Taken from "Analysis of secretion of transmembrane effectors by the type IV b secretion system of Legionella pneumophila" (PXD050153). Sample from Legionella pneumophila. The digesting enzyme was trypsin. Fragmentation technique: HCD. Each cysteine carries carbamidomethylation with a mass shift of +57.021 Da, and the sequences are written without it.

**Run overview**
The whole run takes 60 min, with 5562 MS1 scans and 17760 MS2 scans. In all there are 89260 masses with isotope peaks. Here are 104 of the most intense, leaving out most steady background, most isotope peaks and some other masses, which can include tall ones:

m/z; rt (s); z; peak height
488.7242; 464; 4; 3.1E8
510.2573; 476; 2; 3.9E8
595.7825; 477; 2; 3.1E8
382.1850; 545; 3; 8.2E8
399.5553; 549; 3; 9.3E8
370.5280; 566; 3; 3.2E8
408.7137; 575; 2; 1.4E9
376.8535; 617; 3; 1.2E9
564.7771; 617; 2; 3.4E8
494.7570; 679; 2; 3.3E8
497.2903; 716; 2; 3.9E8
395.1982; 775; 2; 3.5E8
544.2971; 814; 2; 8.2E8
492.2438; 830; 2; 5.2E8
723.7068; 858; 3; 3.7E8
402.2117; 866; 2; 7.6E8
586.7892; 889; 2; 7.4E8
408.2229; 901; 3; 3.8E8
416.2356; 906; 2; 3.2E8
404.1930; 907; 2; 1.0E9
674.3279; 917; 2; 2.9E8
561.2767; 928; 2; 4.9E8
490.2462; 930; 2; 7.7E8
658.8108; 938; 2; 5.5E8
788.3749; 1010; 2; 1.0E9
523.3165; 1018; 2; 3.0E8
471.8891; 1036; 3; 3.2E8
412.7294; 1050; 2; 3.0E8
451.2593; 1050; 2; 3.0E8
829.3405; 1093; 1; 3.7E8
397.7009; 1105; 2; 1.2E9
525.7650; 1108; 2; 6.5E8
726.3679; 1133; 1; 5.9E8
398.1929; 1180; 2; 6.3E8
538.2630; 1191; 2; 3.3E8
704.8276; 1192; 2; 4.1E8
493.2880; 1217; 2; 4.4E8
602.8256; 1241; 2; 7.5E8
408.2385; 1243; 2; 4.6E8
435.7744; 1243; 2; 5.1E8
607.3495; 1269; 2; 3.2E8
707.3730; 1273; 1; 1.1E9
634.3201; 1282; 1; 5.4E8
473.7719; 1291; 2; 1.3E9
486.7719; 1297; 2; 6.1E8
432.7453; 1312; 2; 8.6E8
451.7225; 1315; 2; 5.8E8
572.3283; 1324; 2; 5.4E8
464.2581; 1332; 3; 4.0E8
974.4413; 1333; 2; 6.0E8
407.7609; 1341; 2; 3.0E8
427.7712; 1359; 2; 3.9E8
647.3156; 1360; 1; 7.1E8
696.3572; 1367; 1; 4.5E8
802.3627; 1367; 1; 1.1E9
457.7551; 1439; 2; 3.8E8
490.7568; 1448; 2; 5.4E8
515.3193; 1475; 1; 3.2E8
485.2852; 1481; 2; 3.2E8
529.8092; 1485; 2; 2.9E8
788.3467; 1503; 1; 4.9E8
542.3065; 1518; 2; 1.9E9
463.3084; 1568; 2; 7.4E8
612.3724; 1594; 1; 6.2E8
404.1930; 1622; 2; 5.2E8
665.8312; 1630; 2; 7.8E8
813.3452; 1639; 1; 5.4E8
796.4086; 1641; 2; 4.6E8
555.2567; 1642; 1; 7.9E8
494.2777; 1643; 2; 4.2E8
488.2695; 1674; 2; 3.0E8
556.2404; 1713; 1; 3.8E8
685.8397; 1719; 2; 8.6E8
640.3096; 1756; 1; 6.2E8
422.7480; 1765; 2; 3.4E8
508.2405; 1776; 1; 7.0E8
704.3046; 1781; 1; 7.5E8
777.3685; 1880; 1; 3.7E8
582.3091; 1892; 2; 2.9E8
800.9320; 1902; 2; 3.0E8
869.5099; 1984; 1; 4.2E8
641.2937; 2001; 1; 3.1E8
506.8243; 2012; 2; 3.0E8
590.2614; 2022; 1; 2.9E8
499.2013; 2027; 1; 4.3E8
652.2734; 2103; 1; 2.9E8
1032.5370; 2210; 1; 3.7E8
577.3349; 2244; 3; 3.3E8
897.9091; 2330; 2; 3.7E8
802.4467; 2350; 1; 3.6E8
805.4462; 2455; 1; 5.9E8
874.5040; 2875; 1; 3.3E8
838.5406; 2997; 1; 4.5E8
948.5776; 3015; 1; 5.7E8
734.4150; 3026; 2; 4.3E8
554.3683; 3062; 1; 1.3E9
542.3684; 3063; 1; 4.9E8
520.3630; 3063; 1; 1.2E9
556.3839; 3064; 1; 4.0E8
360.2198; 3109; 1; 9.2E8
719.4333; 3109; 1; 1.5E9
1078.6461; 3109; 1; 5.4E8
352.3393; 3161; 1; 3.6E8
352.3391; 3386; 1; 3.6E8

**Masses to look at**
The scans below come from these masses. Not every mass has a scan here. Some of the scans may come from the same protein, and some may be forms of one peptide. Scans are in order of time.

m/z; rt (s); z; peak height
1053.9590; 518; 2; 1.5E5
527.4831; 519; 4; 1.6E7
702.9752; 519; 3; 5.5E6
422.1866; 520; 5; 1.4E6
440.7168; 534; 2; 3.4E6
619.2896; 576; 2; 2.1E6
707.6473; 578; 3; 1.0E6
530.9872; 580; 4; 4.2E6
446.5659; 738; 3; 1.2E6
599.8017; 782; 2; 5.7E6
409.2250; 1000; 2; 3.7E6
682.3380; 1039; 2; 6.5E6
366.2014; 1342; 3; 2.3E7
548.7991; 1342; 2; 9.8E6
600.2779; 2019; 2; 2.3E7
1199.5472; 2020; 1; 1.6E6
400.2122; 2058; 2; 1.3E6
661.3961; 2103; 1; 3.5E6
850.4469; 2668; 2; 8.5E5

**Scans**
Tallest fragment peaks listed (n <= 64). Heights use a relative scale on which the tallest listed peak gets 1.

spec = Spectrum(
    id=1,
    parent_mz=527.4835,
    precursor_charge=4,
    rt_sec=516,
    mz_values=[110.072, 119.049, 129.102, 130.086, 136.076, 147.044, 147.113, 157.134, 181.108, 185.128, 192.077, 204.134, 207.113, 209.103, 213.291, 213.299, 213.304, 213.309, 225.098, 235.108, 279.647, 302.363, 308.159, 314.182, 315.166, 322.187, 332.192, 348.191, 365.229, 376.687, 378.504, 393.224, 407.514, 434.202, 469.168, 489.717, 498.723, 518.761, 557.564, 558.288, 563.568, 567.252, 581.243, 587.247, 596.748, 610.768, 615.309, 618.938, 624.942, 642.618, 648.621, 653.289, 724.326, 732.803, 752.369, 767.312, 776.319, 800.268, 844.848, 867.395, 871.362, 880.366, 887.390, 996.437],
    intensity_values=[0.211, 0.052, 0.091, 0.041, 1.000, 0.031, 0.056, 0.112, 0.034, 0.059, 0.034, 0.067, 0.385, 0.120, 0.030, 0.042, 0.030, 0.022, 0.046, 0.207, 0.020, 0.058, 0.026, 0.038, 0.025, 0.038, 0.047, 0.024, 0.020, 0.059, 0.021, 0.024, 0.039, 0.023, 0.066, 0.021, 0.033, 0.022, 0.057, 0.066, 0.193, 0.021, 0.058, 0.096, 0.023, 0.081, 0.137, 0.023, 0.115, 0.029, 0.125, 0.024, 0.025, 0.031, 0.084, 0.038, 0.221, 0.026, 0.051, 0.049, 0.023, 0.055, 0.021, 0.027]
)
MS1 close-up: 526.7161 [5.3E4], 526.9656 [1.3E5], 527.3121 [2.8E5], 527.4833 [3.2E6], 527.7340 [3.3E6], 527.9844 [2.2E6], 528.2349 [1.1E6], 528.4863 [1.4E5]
Proposed peptide: YAIAHSEDSHEDHGPEQGK
Probability: 99%
From: Cytochrome c oxidase subunit 1 (lpg2896, Q5ZRI5)
What each peak is: 136.076 -> Imm-Y; 207.113 -> a2; 776.319 -> y14++; 110.072 -> Imm-H; 235.108 -> b2; 563.568 -> y15+++; 615.309 -> y6; 648.621 -> y18+++; 209.103 -> internal-AH; 624.942 -> y17+++; 157.134 -> internal-AI-CO; 587.247 -> y16+++; 129.102 -> y1-H2O; 752.369 -> y7; 610.768 -> y11++; 204.134 -> y2; 469.168 -> internal-HSED; 558.288 -> y5; 185.128 -> internal-AI; 376.687 -> y7++; 147.113 -> y1; 880.366 -> y16++; 844.848 -> y15++; 867.395 -> y8; 332.192 -> y3; 225.098 -> internal-HS; 130.086 -> y1-NH3; 407.514 -> y11+++; 322.187 -> internal-IAH; 767.312 -> y14-H2O++; 314.182 -> y3-H2O; 181.108 -> internal-AH-CO; 498.723 -> y9++; 732.803 -> y13++; 996.437 -> y9; 308.159 -> y6++; 315.166 -> y3-NH3; 348.191 -> b3; 393.224 -> internal-AIAH; 871.362 -> y16-H2O++; 434.202 -> y8++; 887.390 -> b8; 378.504 -> y10+++; 489.717 -> y9-H2O++; 567.252 -> y10++; 279.647 -> y5++

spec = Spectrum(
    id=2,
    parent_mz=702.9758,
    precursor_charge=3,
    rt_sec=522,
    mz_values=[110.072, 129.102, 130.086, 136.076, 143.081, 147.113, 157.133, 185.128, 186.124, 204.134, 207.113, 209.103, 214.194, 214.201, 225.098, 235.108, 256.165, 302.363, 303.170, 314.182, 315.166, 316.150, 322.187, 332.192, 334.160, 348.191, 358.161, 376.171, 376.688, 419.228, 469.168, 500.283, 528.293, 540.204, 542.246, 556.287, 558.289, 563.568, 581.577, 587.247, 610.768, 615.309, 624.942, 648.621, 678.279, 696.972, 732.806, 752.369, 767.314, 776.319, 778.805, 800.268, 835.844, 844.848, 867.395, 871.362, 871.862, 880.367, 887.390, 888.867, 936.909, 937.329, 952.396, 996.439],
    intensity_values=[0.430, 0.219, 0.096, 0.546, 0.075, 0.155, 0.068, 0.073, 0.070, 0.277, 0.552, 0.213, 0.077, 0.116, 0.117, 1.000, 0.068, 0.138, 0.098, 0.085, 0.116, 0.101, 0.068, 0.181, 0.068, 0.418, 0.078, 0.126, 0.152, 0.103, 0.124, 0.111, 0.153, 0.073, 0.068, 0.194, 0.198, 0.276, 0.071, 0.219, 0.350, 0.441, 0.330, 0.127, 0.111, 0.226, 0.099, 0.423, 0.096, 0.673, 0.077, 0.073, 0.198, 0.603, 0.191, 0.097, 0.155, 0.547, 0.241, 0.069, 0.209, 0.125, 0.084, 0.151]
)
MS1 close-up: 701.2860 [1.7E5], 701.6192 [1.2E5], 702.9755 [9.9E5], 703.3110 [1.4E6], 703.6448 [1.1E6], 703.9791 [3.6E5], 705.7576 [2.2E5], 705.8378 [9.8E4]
The same neutral mass as scan 1, in a different charge state and at about the same time. Shared peaks include scan 1's y11++, y13++, y14++, y15++, y16++, y16+++, y17+++ and y18+++.
Proposed peptide: YAIAHSEDSHEDHGPEQGK
Probability: 99%
From: Cytochrome c oxidase subunit 1 (lpg2896, Q5ZRI5)
What each peak is: 235.108 -> b2; 776.319 -> y14++; 844.848 -> y15++; 207.113 -> a2; 880.367 -> y16++; 136.076 -> Imm-Y; 615.309 -> y6; 110.072 -> Imm-H; 752.369 -> y7; 348.191 -> b3; 610.768 -> y11++; 624.942 -> y17+++; 204.134 -> y2; 887.390 -> b8; 696.972 -> precursor-H2O+++; 129.102 -> y1-H2O; 587.247 -> y16+++; 209.103 -> internal-AH; 936.909 -> y17++; 835.844 -> y15-H2O++; 558.289 -> y5; 556.287 -> b5; 867.395 -> y8; 332.192 -> y3; 871.862 -> y16-NH3++; 147.113 -> y1; 528.293 -> a5; 376.688 -> y7++; 996.439 -> y9; 648.621 -> y18+++; 469.168 -> internal-HSED; 225.098 -> internal-HS; 315.166 -> y3-NH3; 678.279 -> b12++; 419.228 -> b4; 732.806 -> y13++; 871.362 -> y16-H2O++; 130.086 -> y1-NH3; 767.314 -> y14-H2O++; 314.182 -> y3-H2O; 952.396 -> b17++; 185.128 -> internal-AI; 186.124 -> y2-H2O; 157.133 -> internal-AI-CO; 256.165 -> internal-AIA; 322.187 -> internal-IAH

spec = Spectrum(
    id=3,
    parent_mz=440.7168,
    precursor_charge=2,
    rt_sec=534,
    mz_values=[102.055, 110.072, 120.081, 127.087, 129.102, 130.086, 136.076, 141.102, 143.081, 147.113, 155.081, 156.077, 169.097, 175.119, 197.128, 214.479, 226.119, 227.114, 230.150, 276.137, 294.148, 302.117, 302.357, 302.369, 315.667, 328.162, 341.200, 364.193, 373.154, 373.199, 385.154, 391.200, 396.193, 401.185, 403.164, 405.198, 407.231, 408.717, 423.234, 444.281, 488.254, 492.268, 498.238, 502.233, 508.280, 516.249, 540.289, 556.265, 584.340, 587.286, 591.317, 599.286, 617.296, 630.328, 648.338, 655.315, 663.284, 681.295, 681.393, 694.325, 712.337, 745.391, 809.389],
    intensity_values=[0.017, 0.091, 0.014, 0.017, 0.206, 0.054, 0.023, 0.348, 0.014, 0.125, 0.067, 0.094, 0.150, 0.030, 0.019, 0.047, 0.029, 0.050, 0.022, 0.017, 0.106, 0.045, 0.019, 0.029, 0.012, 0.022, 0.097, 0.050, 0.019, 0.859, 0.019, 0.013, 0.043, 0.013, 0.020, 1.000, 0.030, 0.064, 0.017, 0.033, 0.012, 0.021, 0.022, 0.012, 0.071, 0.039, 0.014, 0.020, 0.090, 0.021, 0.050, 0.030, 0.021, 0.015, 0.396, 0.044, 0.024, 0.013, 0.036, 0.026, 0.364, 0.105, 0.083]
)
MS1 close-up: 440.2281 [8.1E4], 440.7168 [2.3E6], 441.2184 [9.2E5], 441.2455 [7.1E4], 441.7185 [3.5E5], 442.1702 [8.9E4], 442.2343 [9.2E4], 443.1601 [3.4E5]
Proposed peptide: APGM(+15.99)TLM(+15.99)K
Probability: 99%
From: Cytochrome c oxidase subunit 1 (lpg2896, Q5ZRI5)
What each peak is: 405.198 -> y7++; 373.199 -> y7-CH4SO++; 648.338 -> y6-CH4SO; 712.337 -> y6; 141.102 -> a2; 129.102 -> y1-H2O; 169.097 -> b2; 147.113 -> y1; 294.148 -> y2; 745.391 -> y7-CH4SO; 809.389 -> y7; 508.280 -> y4; 155.081 -> internal-PG; 408.717 -> precursor-CH4SO++; 130.086 -> y1-NH3; 591.317 -> y5-CH4SO; 302.117 -> internal-PGM(+15.99); 655.315 -> y5; 396.193 -> y7-H2O++; 516.249 -> internal-PGM(+15.99)TL; 444.281 -> y4-CH4SO; 407.231 -> y3; 226.119 -> b3; 694.325 -> y6-H2O; 663.284 -> internal-PGM(+15.99)TLM(+15.99); 230.150 -> y2-CH4SO; 328.162 -> y5++; 587.286 -> b6; 403.164 -> internal-PGM(+15.99)T; 373.154 -> b4; 127.087 -> internal-PG-CO; 276.137 -> y2-H2O

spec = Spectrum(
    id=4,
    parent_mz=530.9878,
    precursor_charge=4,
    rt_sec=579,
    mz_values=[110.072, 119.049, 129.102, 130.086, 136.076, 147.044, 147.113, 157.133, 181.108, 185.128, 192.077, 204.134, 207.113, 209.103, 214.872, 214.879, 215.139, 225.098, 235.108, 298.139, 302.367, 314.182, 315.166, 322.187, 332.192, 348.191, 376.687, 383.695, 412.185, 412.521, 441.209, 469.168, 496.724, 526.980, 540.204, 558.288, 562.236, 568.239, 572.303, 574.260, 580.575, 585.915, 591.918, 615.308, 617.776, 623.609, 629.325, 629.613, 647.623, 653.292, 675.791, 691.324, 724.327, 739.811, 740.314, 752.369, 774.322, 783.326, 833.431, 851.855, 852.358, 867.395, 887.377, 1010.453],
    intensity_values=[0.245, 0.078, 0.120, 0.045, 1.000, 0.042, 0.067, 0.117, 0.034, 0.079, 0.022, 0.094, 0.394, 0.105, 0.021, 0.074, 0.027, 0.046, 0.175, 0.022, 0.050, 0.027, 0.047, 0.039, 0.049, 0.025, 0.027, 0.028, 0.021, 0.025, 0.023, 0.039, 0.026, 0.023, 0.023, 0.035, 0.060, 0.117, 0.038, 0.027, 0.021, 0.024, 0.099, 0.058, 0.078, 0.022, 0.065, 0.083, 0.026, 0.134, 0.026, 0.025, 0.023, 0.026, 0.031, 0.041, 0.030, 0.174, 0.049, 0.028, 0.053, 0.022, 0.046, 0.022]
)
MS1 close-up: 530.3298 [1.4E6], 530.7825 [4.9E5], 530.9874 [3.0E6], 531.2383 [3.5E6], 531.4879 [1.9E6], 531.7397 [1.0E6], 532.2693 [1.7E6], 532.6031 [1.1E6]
Relative to scan 2, the neutral mass is about 14.02 Da heavier. Recurring here: that scan's y1, y2, y3, y5, y6, y7, y7++ and y8. Shifted by that mass, divided by the ion's charge: scan 2's y9 to 1010.453, y11++ to 617.776, y13++ to 739.811, y14++ to 783.326, y15++ to 851.855.
Proposed peptide: YAIAHSEDSHE(+14.02)DHGPEQGK
Probability: 85%
Not ruled out: YAIAHSEDSHED(+14.02)HGPEQGK (5%)
The doubt is over which residue is modified.
From: Cytochrome c oxidase subunit 1 (lpg2896, Q5ZRI5)
What each peak is, assuming the first: 136.076 -> Imm-Y; 207.113 -> a2; 110.072 -> Imm-H; 235.108 -> b2; 783.326 -> y14++; 653.292 -> y18+++; 129.102 -> y1-H2O; 568.239 -> y15+++; 157.133 -> internal-AI-CO; 209.103 -> internal-AH; 591.918 -> y16+++; 204.134 -> y2; 629.613 -> y17+++; 185.128 -> internal-AI; 617.776 -> y11++; 147.113 -> y1; 615.308 -> y6; 852.358 -> y15++ iso1; 332.192 -> y3; 315.166 -> y3-NH3; 225.098 -> internal-HS; 130.086 -> y1-NH3; 752.369 -> y7; 469.168 -> internal-HSED; 322.187 -> internal-IAH; 558.288 -> y5; 181.108 -> internal-AH-CO; 740.314 -> y13++ iso1; 774.322 -> y14-H2O++; 851.855 -> y15++; 314.182 -> y3-H2O; 376.687 -> y7++; 574.260 -> y10++; 739.811 -> y13++; 496.724 -> y9-H2O++; 348.191 -> b3; 412.521 -> y11+++ iso1; 867.395 -> y8; 1010.453 -> y9; 412.185 -> y11+++

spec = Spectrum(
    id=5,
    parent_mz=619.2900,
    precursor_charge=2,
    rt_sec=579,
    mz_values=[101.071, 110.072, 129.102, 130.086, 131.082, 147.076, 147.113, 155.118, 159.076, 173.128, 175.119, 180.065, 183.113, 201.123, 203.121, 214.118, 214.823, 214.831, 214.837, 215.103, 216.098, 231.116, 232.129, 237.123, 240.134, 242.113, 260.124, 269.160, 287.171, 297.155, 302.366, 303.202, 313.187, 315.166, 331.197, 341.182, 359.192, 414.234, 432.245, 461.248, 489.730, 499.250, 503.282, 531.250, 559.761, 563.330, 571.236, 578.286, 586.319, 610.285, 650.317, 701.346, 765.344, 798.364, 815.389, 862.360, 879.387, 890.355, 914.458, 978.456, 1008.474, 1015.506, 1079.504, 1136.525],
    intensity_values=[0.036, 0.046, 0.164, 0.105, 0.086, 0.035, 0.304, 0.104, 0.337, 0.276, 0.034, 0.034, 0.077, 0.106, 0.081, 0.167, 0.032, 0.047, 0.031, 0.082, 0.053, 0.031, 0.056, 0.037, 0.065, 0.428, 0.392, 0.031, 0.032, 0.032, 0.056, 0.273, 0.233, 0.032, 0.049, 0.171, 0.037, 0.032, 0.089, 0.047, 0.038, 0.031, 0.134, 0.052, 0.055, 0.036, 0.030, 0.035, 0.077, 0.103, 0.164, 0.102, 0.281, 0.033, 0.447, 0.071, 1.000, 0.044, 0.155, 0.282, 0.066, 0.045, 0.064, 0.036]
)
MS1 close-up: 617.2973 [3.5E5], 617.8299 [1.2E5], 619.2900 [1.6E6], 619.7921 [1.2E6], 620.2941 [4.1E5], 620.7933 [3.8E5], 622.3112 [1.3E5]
Proposed peptide: TGTVNDM(+15.99)AEGVK
Probability: 99%
From: Alpha/beta hydrolase (JBK99_04670, A0AAN5T9Y3)
What each peak is: 879.387 -> y8; 815.389 -> y8-CH4SO; 242.113 -> b3-H2O; 260.124 -> b3; 159.076 -> b2; 147.113 -> y1; 978.456 -> y9; 765.344 -> y7; 173.128 -> internal-TV-CO; 303.202 -> y3; 341.182 -> b4-H2O; 214.118 -> internal-VN; 650.317 -> y6; 129.102 -> y1-H2O; 914.458 -> y9-CH4SO; 503.282 -> y5; 201.123 -> internal-TV; 130.086 -> y1-NH3; 610.285 -> precursor-H2O++; 701.346 -> y7-CH4SO; 432.245 -> y4; 131.082 -> a2; 183.113 -> internal-TV-H2O; 586.319 -> y6-CH4SO; 862.360 -> y8-NH3; 1079.504 -> y10; 232.129 -> a3; 559.761 -> y11-H2O++; 531.250 -> y10-H2O++; 331.197 -> a4; 1015.506 -> y10-CH4SO; 489.730 -> y9++; 359.192 -> b4; 1136.525 -> y11; 414.234 -> y4-H2O; 315.166 -> internal-TVN; 297.155 -> internal-TVN-H2O; 571.236 -> b6-NH3

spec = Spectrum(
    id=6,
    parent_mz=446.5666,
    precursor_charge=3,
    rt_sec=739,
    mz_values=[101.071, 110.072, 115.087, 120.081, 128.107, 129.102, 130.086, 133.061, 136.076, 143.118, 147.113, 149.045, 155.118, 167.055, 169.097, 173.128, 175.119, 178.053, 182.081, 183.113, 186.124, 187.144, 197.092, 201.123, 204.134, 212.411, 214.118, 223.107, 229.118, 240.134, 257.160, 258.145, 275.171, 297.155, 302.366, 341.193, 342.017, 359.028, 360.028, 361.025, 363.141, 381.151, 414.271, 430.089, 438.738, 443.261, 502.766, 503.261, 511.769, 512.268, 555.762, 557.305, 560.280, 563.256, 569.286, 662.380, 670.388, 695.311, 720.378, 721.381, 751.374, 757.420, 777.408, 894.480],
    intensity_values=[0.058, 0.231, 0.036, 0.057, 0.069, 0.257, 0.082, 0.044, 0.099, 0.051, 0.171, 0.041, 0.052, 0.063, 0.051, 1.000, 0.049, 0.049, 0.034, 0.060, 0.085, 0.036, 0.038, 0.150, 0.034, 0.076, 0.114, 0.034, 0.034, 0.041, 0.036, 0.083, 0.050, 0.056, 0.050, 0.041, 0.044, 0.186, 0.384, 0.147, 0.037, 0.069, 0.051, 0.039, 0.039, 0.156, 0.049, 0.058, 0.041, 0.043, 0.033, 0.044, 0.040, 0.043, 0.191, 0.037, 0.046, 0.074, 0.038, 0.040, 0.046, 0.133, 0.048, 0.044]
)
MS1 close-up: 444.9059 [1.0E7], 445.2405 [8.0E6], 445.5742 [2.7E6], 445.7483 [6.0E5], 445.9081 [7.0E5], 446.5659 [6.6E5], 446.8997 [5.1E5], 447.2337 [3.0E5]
Proposed peptide: SIDQHSLNPAQK
Probability: 99%
From: oligopeptidase A (JBJ86_11525, A0AAN5T1B4)
What each peak is: 173.128 -> a2; 129.102 -> y1-H2O; 110.072 -> Imm-H; 569.286 -> y10++; 147.113 -> y1; 443.261 -> y4; 201.123 -> b2; 757.420 -> y7; 258.145 -> y2-NH3; 130.086 -> y1-NH3; 381.151 -> internal-DQH; 183.113 -> b2-H2O; 101.071 -> Imm-Q; 503.261 -> y9-NH3++; 297.155 -> internal-PAQ; 169.097 -> internal-PA; 275.171 -> y2; 502.766 -> y9-H2O++; 670.388 -> y6; 557.305 -> y5; 894.480 -> y8; 563.256 -> b5-H2O; 512.268 -> y9++ iso1; 511.769 -> y9++; 560.280 -> y10-H2O++; 438.738 -> y8-H2O++; 257.160 -> y2-H2O; 229.118 -> internal-ID

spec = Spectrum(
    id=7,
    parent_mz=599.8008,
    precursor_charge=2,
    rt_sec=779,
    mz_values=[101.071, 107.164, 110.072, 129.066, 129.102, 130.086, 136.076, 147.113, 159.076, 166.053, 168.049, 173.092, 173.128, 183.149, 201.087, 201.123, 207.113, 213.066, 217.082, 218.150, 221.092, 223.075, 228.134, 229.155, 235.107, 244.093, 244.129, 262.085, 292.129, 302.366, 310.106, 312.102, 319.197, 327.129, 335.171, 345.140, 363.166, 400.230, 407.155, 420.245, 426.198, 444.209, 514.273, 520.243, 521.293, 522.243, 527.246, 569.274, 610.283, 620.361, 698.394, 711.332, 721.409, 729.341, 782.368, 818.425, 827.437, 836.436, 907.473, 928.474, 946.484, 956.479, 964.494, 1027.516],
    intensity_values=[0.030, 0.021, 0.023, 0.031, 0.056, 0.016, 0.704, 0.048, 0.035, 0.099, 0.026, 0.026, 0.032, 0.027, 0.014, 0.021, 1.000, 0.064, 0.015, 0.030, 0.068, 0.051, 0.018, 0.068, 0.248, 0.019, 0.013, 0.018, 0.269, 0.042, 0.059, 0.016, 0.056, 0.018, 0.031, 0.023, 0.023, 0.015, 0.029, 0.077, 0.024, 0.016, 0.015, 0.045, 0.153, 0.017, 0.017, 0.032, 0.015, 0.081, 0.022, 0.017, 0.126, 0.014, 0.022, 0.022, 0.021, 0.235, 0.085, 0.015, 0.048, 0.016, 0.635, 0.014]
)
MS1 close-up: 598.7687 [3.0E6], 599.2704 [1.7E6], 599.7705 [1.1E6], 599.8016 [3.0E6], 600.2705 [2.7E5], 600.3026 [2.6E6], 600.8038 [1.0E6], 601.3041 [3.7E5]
Proposed peptide: AYGADTVTTTAK
Probability: 99%
From: Chemiosmotic efflux system protein A-like protein (lpg1029, Q5ZWQ6)
What each peak is: 207.113 -> a2; 136.076 -> Imm-Y; 964.494 -> y10; 292.129 -> b3; 235.107 -> b2; 836.436 -> y8; 521.293 -> y5; 721.409 -> y7; 907.473 -> y9; 620.361 -> y6; 420.245 -> y4; 221.092 -> internal-YG; 319.197 -> y3; 129.102 -> y1-H2O; 946.484 -> y10-H2O; 147.113 -> y1; 335.171 -> a4; 129.066 -> internal-GA; 218.150 -> y2; 101.071 -> internal-GA-CO; 407.155 -> internal-YGAD; 173.092 -> internal-TA; 345.140 -> internal-GADT; 363.166 -> b4; 818.425 -> y8-H2O; 201.123 -> y2-NH3; 244.093 -> internal-GAD; 130.086 -> y1-NH3; 217.082 -> internal-DT

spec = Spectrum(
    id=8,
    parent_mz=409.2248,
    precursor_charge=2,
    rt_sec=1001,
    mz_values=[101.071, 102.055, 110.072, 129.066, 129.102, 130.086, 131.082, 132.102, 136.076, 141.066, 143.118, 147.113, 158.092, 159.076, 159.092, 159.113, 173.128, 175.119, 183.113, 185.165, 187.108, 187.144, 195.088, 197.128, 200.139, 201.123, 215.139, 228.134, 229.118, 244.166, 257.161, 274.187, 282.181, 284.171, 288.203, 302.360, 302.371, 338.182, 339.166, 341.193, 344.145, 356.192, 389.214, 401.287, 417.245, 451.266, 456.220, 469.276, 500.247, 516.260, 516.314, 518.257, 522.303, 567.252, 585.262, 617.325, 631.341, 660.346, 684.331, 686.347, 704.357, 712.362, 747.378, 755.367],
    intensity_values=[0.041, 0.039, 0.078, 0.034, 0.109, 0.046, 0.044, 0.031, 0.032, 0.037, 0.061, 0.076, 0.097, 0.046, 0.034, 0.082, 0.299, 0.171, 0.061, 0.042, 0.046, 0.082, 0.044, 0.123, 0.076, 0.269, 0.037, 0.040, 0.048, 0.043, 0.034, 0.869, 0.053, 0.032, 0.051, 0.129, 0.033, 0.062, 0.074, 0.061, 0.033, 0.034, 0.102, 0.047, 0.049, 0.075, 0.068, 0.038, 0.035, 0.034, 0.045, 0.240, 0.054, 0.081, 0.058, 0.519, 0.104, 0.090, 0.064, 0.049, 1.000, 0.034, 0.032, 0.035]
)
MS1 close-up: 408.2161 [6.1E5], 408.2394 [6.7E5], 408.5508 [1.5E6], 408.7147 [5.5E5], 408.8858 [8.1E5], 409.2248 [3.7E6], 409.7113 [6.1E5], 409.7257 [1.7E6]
Proposed peptide: ISVEDVR
Probability: 98%
From: Chemiosmotic efflux system protein A-like protein (lpg1029, Q5ZWQ6)
What each peak is: 704.357 -> y6; 274.187 -> y2; 617.325 -> y5; 173.128 -> a2; 201.123 -> b2; 518.257 -> y4; 175.119 -> y1; 389.214 -> y3; 158.092 -> y1-NH3; 159.113 -> internal-SV-CO; 183.113 -> b2-H2O; 282.181 -> b3-H2O; 686.347 -> y6-H2O; 229.118 -> internal-VE; 187.108 -> internal-SV; 102.055 -> Imm-E; 500.247 -> y4-H2O; 257.161 -> y2-NH3; 344.145 -> internal-VED

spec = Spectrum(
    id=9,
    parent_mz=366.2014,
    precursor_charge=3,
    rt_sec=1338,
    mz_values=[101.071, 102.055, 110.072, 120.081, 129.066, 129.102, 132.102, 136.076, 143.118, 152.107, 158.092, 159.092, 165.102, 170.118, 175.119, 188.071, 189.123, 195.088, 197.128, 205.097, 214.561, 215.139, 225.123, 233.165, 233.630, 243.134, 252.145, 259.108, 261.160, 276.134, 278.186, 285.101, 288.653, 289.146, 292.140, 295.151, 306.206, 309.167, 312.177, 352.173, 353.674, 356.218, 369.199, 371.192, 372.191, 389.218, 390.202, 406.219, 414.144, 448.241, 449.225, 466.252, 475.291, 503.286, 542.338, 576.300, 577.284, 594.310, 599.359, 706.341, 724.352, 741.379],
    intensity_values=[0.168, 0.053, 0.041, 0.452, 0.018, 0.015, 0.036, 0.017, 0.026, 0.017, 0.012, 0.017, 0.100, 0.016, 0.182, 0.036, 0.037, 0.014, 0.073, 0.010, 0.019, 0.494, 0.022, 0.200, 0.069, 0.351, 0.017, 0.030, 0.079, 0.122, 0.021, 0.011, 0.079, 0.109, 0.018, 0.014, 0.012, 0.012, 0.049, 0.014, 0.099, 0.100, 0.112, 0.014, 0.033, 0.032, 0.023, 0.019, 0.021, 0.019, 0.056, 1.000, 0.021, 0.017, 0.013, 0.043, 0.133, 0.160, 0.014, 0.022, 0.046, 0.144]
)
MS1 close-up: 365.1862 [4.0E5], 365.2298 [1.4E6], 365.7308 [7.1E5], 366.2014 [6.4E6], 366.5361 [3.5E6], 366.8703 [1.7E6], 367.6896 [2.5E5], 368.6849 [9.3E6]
Proposed peptide: LELFQPGHR
Probability: 99%
From: Cytochrome c oxidase subunit 1 (lpg2896, Q5ZRI5)
What each peak is: 466.252 -> y4; 215.139 -> a2; 120.081 -> Imm-F; 243.134 -> b2; 233.165 -> internal-LF-CO; 175.119 -> y1; 101.071 -> Imm-Q; 594.310 -> y5; 741.379 -> y6; 577.284 -> y5-NH3; 276.134 -> internal-FQ; 369.199 -> y3; 289.146 -> y5-NH3++; 356.218 -> b3; 261.160 -> internal-LF; 233.630 -> y4++; 449.225 -> y4-NH3; 102.055 -> Imm-E; 312.177 -> y2; 724.352 -> y6-NH3; 110.072 -> Imm-H; 372.191 -> internal-ELF-H2O; 389.218 -> internal-LFQ; 390.202 -> internal-ELF; 225.123 -> b2-H2O; 475.291 -> a4; 448.241 -> y4-H2O; 292.140 -> internal-PGH; 503.286 -> b4; 295.151 -> y2-NH3; 195.088 -> internal-GH; 352.173 -> y3-NH3; 371.192 -> y6++; 158.092 -> y1-NH3

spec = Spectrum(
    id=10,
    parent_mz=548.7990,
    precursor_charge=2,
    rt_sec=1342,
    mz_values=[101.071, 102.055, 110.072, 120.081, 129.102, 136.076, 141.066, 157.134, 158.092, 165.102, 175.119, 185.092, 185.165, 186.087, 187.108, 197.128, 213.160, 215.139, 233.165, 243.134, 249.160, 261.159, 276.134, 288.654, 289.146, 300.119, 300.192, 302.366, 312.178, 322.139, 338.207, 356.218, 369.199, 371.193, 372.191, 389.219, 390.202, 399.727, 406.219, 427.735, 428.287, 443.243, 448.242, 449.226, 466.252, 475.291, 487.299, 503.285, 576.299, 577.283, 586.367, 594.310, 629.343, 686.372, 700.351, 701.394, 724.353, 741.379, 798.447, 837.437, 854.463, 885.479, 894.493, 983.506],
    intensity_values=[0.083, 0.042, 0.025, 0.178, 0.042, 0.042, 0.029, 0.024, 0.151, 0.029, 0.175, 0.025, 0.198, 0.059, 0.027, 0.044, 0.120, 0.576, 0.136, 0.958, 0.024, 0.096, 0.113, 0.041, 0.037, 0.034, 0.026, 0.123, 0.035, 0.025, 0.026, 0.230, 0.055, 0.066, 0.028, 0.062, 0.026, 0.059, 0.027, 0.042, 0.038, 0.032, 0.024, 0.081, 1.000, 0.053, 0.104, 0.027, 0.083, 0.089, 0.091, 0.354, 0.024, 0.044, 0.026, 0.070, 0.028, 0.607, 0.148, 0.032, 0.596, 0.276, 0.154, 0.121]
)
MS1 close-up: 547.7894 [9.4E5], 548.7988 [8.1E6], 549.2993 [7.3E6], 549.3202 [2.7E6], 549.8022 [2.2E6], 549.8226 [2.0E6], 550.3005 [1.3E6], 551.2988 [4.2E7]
The same neutral mass as scan 9, in a different charge state and at about the same time. The peaks in common include that scan's b4, y1, y2, y3, y4, y5, y6 and y6++.
Proposed peptide: LELFQPGHR
Probability: 99%
From: Cytochrome c oxidase subunit 1 (lpg2896, Q5ZRI5)
What each peak is: 466.252 -> y4; 243.134 -> b2; 741.379 -> y6; 854.463 -> y7; 215.139 -> a2; 594.310 -> y5; 356.218 -> b3; 120.081 -> Imm-F; 175.119 -> y1; 158.092 -> y1-NH3; 233.165 -> internal-LF-CO; 983.506 -> y8; 276.134 -> internal-FQ; 261.159 -> internal-LF; 577.283 -> y5-NH3; 101.071 -> Imm-Q; 449.226 -> y4-NH3; 371.193 -> y6++; 389.219 -> internal-LFQ; 369.199 -> y3; 475.291 -> a4; 102.055 -> Imm-E; 427.735 -> y7++; 289.146 -> y5-NH3++; 312.178 -> y2; 837.437 -> y7-NH3; 372.191 -> internal-ELF-H2O; 724.353 -> y6-NH3; 503.285 -> b4; 390.202 -> internal-ELF; 338.207 -> b3-H2O; 110.072 -> Imm-H; 448.242 -> y4-H2O

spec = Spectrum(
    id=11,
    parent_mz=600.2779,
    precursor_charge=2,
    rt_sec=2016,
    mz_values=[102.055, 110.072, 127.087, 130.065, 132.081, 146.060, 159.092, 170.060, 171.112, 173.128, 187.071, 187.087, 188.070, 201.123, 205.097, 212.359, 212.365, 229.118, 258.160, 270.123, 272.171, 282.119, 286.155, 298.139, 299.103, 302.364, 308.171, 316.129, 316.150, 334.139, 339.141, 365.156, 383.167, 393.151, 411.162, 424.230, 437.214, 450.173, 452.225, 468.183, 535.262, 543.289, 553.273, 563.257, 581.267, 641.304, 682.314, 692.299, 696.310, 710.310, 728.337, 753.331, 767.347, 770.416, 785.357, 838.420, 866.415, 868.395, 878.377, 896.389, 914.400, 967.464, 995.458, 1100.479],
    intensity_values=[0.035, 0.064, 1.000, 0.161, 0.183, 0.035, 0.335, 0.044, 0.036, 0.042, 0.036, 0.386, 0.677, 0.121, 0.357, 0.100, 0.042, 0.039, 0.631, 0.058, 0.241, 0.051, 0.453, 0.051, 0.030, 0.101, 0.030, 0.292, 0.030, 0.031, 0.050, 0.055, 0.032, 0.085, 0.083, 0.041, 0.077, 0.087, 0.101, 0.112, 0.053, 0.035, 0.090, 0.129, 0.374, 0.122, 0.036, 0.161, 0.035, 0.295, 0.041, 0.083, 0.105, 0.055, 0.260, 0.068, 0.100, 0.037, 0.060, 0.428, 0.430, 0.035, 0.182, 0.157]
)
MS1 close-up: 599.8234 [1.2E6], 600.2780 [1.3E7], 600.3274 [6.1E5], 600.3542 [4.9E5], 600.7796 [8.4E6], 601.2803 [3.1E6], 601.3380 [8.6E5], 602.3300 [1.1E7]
Proposed peptide: VWEGSHGLEW
Probability: 99%
From: Cytochrome c oxidase subunit 1 (lpg2896, Q5ZRI5)
What each peak is: 258.160 -> a2; 286.155 -> b2; 914.400 -> y8; 896.389 -> y8-H2O; 187.087 -> y1-H2O; 205.097 -> y1; 159.092 -> Imm-W; 316.129 -> y2-H2O; 785.357 -> y7; 995.458 -> b9; 1100.479 -> y9; 641.304 -> y5; 767.347 -> y7-H2O; 866.415 -> b8; 411.162 -> internal-EGSH; 753.331 -> b7; 437.214 -> internal-HGLE; 838.420 -> a8; 110.072 -> Imm-H; 282.119 -> internal-GSH; 339.141 -> internal-GSHG; 728.337 -> y6; 171.112 -> internal-GL; 187.071 -> internal-EG; 102.055 -> Imm-E; 696.310 -> b6; 967.464 -> a9; 334.139 -> y2; 308.171 -> internal-HGL

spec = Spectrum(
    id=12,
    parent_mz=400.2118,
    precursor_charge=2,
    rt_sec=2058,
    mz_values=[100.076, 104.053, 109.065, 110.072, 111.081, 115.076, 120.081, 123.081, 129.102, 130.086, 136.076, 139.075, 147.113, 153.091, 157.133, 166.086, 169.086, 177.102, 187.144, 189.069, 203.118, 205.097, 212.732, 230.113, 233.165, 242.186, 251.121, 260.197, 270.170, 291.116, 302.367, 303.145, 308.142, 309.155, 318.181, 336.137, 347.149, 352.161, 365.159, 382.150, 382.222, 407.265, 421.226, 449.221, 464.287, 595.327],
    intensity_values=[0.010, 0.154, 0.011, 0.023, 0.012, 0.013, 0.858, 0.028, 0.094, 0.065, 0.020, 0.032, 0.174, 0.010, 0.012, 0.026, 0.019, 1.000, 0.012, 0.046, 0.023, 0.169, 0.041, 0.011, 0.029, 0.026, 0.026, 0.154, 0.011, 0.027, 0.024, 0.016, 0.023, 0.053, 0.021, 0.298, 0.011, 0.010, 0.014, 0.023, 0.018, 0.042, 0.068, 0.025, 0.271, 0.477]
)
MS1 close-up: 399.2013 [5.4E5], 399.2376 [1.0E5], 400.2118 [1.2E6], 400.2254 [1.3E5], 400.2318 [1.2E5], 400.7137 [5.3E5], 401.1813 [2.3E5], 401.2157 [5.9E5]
Proposed peptide: GFMGFIK
Probability: 98%
From: Cytochrome c oxidase subunit 1 (lpg2896, Q5ZRI5)
What each peak is: 177.102 -> a2; 120.081 -> Imm-F; 595.327 -> y5; 336.137 -> b3; 464.287 -> y4; 147.113 -> y1; 205.097 -> b2; 104.053 -> Imm-M; 260.197 -> y2; 129.102 -> y1-H2O; 130.086 -> y1-NH3; 189.069 -> internal-MG; 407.265 -> y3; 242.186 -> y2-H2O; 449.221 -> internal-MGFI; 308.142 -> a3; 318.181 -> internal-GFI

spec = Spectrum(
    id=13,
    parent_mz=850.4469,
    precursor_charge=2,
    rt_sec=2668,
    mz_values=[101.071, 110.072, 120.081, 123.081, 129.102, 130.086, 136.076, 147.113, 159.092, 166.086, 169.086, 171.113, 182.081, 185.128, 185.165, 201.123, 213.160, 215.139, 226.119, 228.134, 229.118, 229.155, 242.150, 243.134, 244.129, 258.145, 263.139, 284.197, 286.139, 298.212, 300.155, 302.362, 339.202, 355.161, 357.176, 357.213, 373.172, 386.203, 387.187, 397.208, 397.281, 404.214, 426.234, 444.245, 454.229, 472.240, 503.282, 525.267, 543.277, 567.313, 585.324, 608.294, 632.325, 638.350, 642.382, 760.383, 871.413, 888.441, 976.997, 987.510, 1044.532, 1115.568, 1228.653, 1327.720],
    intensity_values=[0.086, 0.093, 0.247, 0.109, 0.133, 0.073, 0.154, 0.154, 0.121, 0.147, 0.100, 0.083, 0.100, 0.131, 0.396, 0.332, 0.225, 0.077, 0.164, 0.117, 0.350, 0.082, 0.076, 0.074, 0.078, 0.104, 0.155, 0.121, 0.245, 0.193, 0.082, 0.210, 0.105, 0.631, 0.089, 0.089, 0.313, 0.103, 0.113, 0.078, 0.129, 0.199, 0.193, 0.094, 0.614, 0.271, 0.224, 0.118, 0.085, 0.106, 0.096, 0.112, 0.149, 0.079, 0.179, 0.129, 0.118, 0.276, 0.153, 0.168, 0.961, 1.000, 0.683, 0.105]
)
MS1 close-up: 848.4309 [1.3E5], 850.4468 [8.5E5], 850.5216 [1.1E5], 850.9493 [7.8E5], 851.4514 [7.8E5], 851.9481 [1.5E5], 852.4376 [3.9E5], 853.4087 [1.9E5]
Proposed peptide: DLGSVIAGVQQEVQEK
Probability: 99%
From: Chemiosmotic efflux system protein A-like protein (lpg1029, Q5ZWQ6)
What each peak is: 1115.568 -> y10; 1044.532 -> y9; 1228.653 -> y11; 355.161 -> b4-H2O; 454.229 -> b5-H2O; 185.165 -> internal-VI-CO; 229.118 -> b2; 201.123 -> a2; 373.172 -> b4; 888.441 -> y7; 472.240 -> b5; 286.139 -> b3; 213.160 -> internal-VI; 503.282 -> y4; 404.214 -> y3; 987.510 -> y8; 226.119 -> internal-GSV-H2O; 147.113 -> y1; 632.325 -> y5; 129.102 -> y1-H2O; 185.128 -> internal-IA; 760.383 -> y6; 284.197 -> internal-VIA; 871.413 -> y7-NH3; 228.134 -> internal-VQ; 387.187 -> y3-NH3; 567.313 -> b6-H2O; 1327.720 -> y12; 258.145 -> a3; 386.203 -> y3-H2O; 585.324 -> b6; 444.245 -> a5; 357.213 -> internal-LGSV; 357.176 -> internal-QEV; 101.071 -> Imm-Q; 171.113 -> internal-LG; 638.350 -> b7-H2O; 244.129 -> internal-GSV; 242.150 -> internal-IAG; 130.086 -> y1-NH3

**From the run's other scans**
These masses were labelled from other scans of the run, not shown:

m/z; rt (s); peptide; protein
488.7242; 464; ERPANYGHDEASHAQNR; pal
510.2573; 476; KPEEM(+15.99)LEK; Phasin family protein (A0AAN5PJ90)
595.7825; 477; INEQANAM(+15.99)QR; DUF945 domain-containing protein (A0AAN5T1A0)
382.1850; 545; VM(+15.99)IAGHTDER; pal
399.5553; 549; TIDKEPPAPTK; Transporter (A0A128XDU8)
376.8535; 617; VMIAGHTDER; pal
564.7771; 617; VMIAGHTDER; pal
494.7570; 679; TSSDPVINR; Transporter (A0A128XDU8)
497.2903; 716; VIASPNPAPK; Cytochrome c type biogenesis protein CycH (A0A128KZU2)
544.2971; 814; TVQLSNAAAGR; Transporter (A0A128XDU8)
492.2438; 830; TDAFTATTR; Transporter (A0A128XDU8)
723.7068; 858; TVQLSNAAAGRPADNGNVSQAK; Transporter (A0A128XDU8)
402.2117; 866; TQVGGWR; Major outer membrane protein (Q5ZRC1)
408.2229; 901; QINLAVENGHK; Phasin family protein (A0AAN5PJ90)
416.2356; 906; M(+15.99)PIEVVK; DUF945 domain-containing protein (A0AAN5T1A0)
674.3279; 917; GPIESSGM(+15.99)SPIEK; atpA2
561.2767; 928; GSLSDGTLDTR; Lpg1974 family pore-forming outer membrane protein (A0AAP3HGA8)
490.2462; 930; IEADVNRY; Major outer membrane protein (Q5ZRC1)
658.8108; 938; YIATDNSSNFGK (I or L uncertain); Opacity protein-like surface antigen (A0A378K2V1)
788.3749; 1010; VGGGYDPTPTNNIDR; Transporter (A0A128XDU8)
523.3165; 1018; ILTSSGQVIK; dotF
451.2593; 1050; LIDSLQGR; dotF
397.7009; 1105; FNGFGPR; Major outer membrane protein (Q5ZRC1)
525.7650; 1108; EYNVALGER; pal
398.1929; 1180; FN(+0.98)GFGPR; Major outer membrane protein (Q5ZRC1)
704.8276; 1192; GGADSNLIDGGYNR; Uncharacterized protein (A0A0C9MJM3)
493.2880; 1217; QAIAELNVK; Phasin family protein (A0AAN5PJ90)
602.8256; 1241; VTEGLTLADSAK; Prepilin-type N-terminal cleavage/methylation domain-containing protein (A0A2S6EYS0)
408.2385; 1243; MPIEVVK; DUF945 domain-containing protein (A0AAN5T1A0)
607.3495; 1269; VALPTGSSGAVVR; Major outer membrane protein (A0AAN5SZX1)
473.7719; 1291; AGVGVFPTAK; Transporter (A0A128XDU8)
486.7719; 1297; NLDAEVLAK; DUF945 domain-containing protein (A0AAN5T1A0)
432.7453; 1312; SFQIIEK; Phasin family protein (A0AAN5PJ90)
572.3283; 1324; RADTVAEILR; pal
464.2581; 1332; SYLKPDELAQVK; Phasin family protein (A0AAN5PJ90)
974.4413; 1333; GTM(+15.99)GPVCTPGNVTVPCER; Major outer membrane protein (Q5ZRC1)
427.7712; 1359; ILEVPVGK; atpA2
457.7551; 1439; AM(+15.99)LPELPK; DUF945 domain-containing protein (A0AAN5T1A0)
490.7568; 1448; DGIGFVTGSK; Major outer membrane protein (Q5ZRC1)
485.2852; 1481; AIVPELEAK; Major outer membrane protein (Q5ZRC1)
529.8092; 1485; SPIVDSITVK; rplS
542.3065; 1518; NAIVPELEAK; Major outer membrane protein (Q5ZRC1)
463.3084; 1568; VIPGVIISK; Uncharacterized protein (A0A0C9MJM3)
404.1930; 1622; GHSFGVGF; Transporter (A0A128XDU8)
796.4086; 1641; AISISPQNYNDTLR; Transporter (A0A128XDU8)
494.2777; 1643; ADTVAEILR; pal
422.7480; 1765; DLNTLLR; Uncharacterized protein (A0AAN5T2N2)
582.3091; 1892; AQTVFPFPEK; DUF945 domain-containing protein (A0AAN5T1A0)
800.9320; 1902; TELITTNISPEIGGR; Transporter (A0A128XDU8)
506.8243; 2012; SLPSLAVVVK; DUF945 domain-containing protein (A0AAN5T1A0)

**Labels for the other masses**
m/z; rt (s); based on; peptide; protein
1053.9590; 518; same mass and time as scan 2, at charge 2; YAIAHSEDSHEDHGPEQGK; Cytochrome c oxidase subunit 1 (Q5ZRI5)
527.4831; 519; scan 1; YAIAHSEDSHEDHGPEQGK; Cytochrome c oxidase subunit 1 (Q5ZRI5)
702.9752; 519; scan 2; YAIAHSEDSHEDHGPEQGK; Cytochrome c oxidase subunit 1 (Q5ZRI5)
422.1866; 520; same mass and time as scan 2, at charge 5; YAIAHSEDSHEDHGPEQGK; Cytochrome c oxidase subunit 1 (Q5ZRI5)
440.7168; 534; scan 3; APGM(+15.99)TLM(+15.99)K; Cytochrome c oxidase subunit 1 (Q5ZRI5)
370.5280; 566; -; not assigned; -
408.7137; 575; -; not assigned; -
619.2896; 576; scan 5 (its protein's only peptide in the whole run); TGTVNDM(+15.99)AEGVK; Alpha/beta hydrolase (A0AAN5T9Y3) (rests on one peptide)
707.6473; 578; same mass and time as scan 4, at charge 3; YAIAHSEDSHE(+14.02)DHGPEQGK (site uncertain); Cytochrome c oxidase subunit 1 (Q5ZRI5)
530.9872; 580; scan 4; YAIAHSEDSHE(+14.02)DHGPEQGK (site uncertain); Cytochrome c oxidase subunit 1 (Q5ZRI5)
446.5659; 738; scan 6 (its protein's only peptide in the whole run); SIDQHSLNPAQK; oligopeptidase A (A0AAN5T1B4) (rests on one peptide)
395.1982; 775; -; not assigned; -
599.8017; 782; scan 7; AYGADTVTTTAK; Chemiosmotic efflux system protein A-like protein (Q5ZWQ6)
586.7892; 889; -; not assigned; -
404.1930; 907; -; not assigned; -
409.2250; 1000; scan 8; ISVEDVR; Chemiosmotic efflux system protein A-like protein (Q5ZWQ6)
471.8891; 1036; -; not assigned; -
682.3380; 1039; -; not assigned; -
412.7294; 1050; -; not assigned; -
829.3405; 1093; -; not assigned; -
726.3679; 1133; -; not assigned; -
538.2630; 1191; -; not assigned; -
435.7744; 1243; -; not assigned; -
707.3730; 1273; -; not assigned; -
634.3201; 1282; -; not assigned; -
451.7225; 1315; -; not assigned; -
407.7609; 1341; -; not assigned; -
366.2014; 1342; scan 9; LELFQPGHR; Cytochrome c oxidase subunit 1 (Q5ZRI5)
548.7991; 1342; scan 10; LELFQPGHR; Cytochrome c oxidase subunit 1 (Q5ZRI5)
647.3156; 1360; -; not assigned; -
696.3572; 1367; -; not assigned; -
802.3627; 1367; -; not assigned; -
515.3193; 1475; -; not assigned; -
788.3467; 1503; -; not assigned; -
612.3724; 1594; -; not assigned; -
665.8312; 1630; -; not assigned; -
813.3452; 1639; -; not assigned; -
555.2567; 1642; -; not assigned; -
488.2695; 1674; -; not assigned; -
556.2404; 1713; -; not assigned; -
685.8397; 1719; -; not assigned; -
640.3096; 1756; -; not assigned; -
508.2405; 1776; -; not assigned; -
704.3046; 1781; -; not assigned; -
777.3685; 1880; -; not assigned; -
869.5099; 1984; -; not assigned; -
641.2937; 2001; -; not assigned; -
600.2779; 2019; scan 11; VWEGSHGLEW; Cytochrome c oxidase subunit 1 (Q5ZRI5)
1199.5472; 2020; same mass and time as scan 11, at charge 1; VWEGSHGLEW; Cytochrome c oxidase subunit 1 (Q5ZRI5)
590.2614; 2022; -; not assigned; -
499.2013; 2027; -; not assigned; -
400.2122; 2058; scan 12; GFMGFIK; Cytochrome c oxidase subunit 1 (Q5ZRI5)
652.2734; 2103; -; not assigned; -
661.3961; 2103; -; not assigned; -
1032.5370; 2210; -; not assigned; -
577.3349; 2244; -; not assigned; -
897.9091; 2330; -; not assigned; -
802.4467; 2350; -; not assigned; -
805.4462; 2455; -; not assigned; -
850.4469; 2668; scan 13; DLGSVIAGVQQEVQEK; Chemiosmotic efflux system protein A-like protein (Q5ZWQ6)
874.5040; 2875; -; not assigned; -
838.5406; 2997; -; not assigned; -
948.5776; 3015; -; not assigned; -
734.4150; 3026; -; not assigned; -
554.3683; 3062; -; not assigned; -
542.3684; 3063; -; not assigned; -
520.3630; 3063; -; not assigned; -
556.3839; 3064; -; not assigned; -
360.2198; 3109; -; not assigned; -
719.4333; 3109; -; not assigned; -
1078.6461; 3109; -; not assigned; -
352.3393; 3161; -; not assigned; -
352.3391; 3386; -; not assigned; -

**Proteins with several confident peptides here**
- Scans 1, 2, 3, 4, 9, 10, 11 and 12: 5 peptides of Cytochrome c oxidase subunit 1 (lpg2896, Q5ZRI5). These scans cover residues 3-28, 63-71, 195-202 and 511-520 of its 538 residues.
- Scans 7, 8 and 13: 3 peptides of Chemiosmotic efflux system protein A-like protein (lpg1029, Q5ZWQ6). These scans cover residues 200-206, 289-300 and 857-872 of its 1071 residues.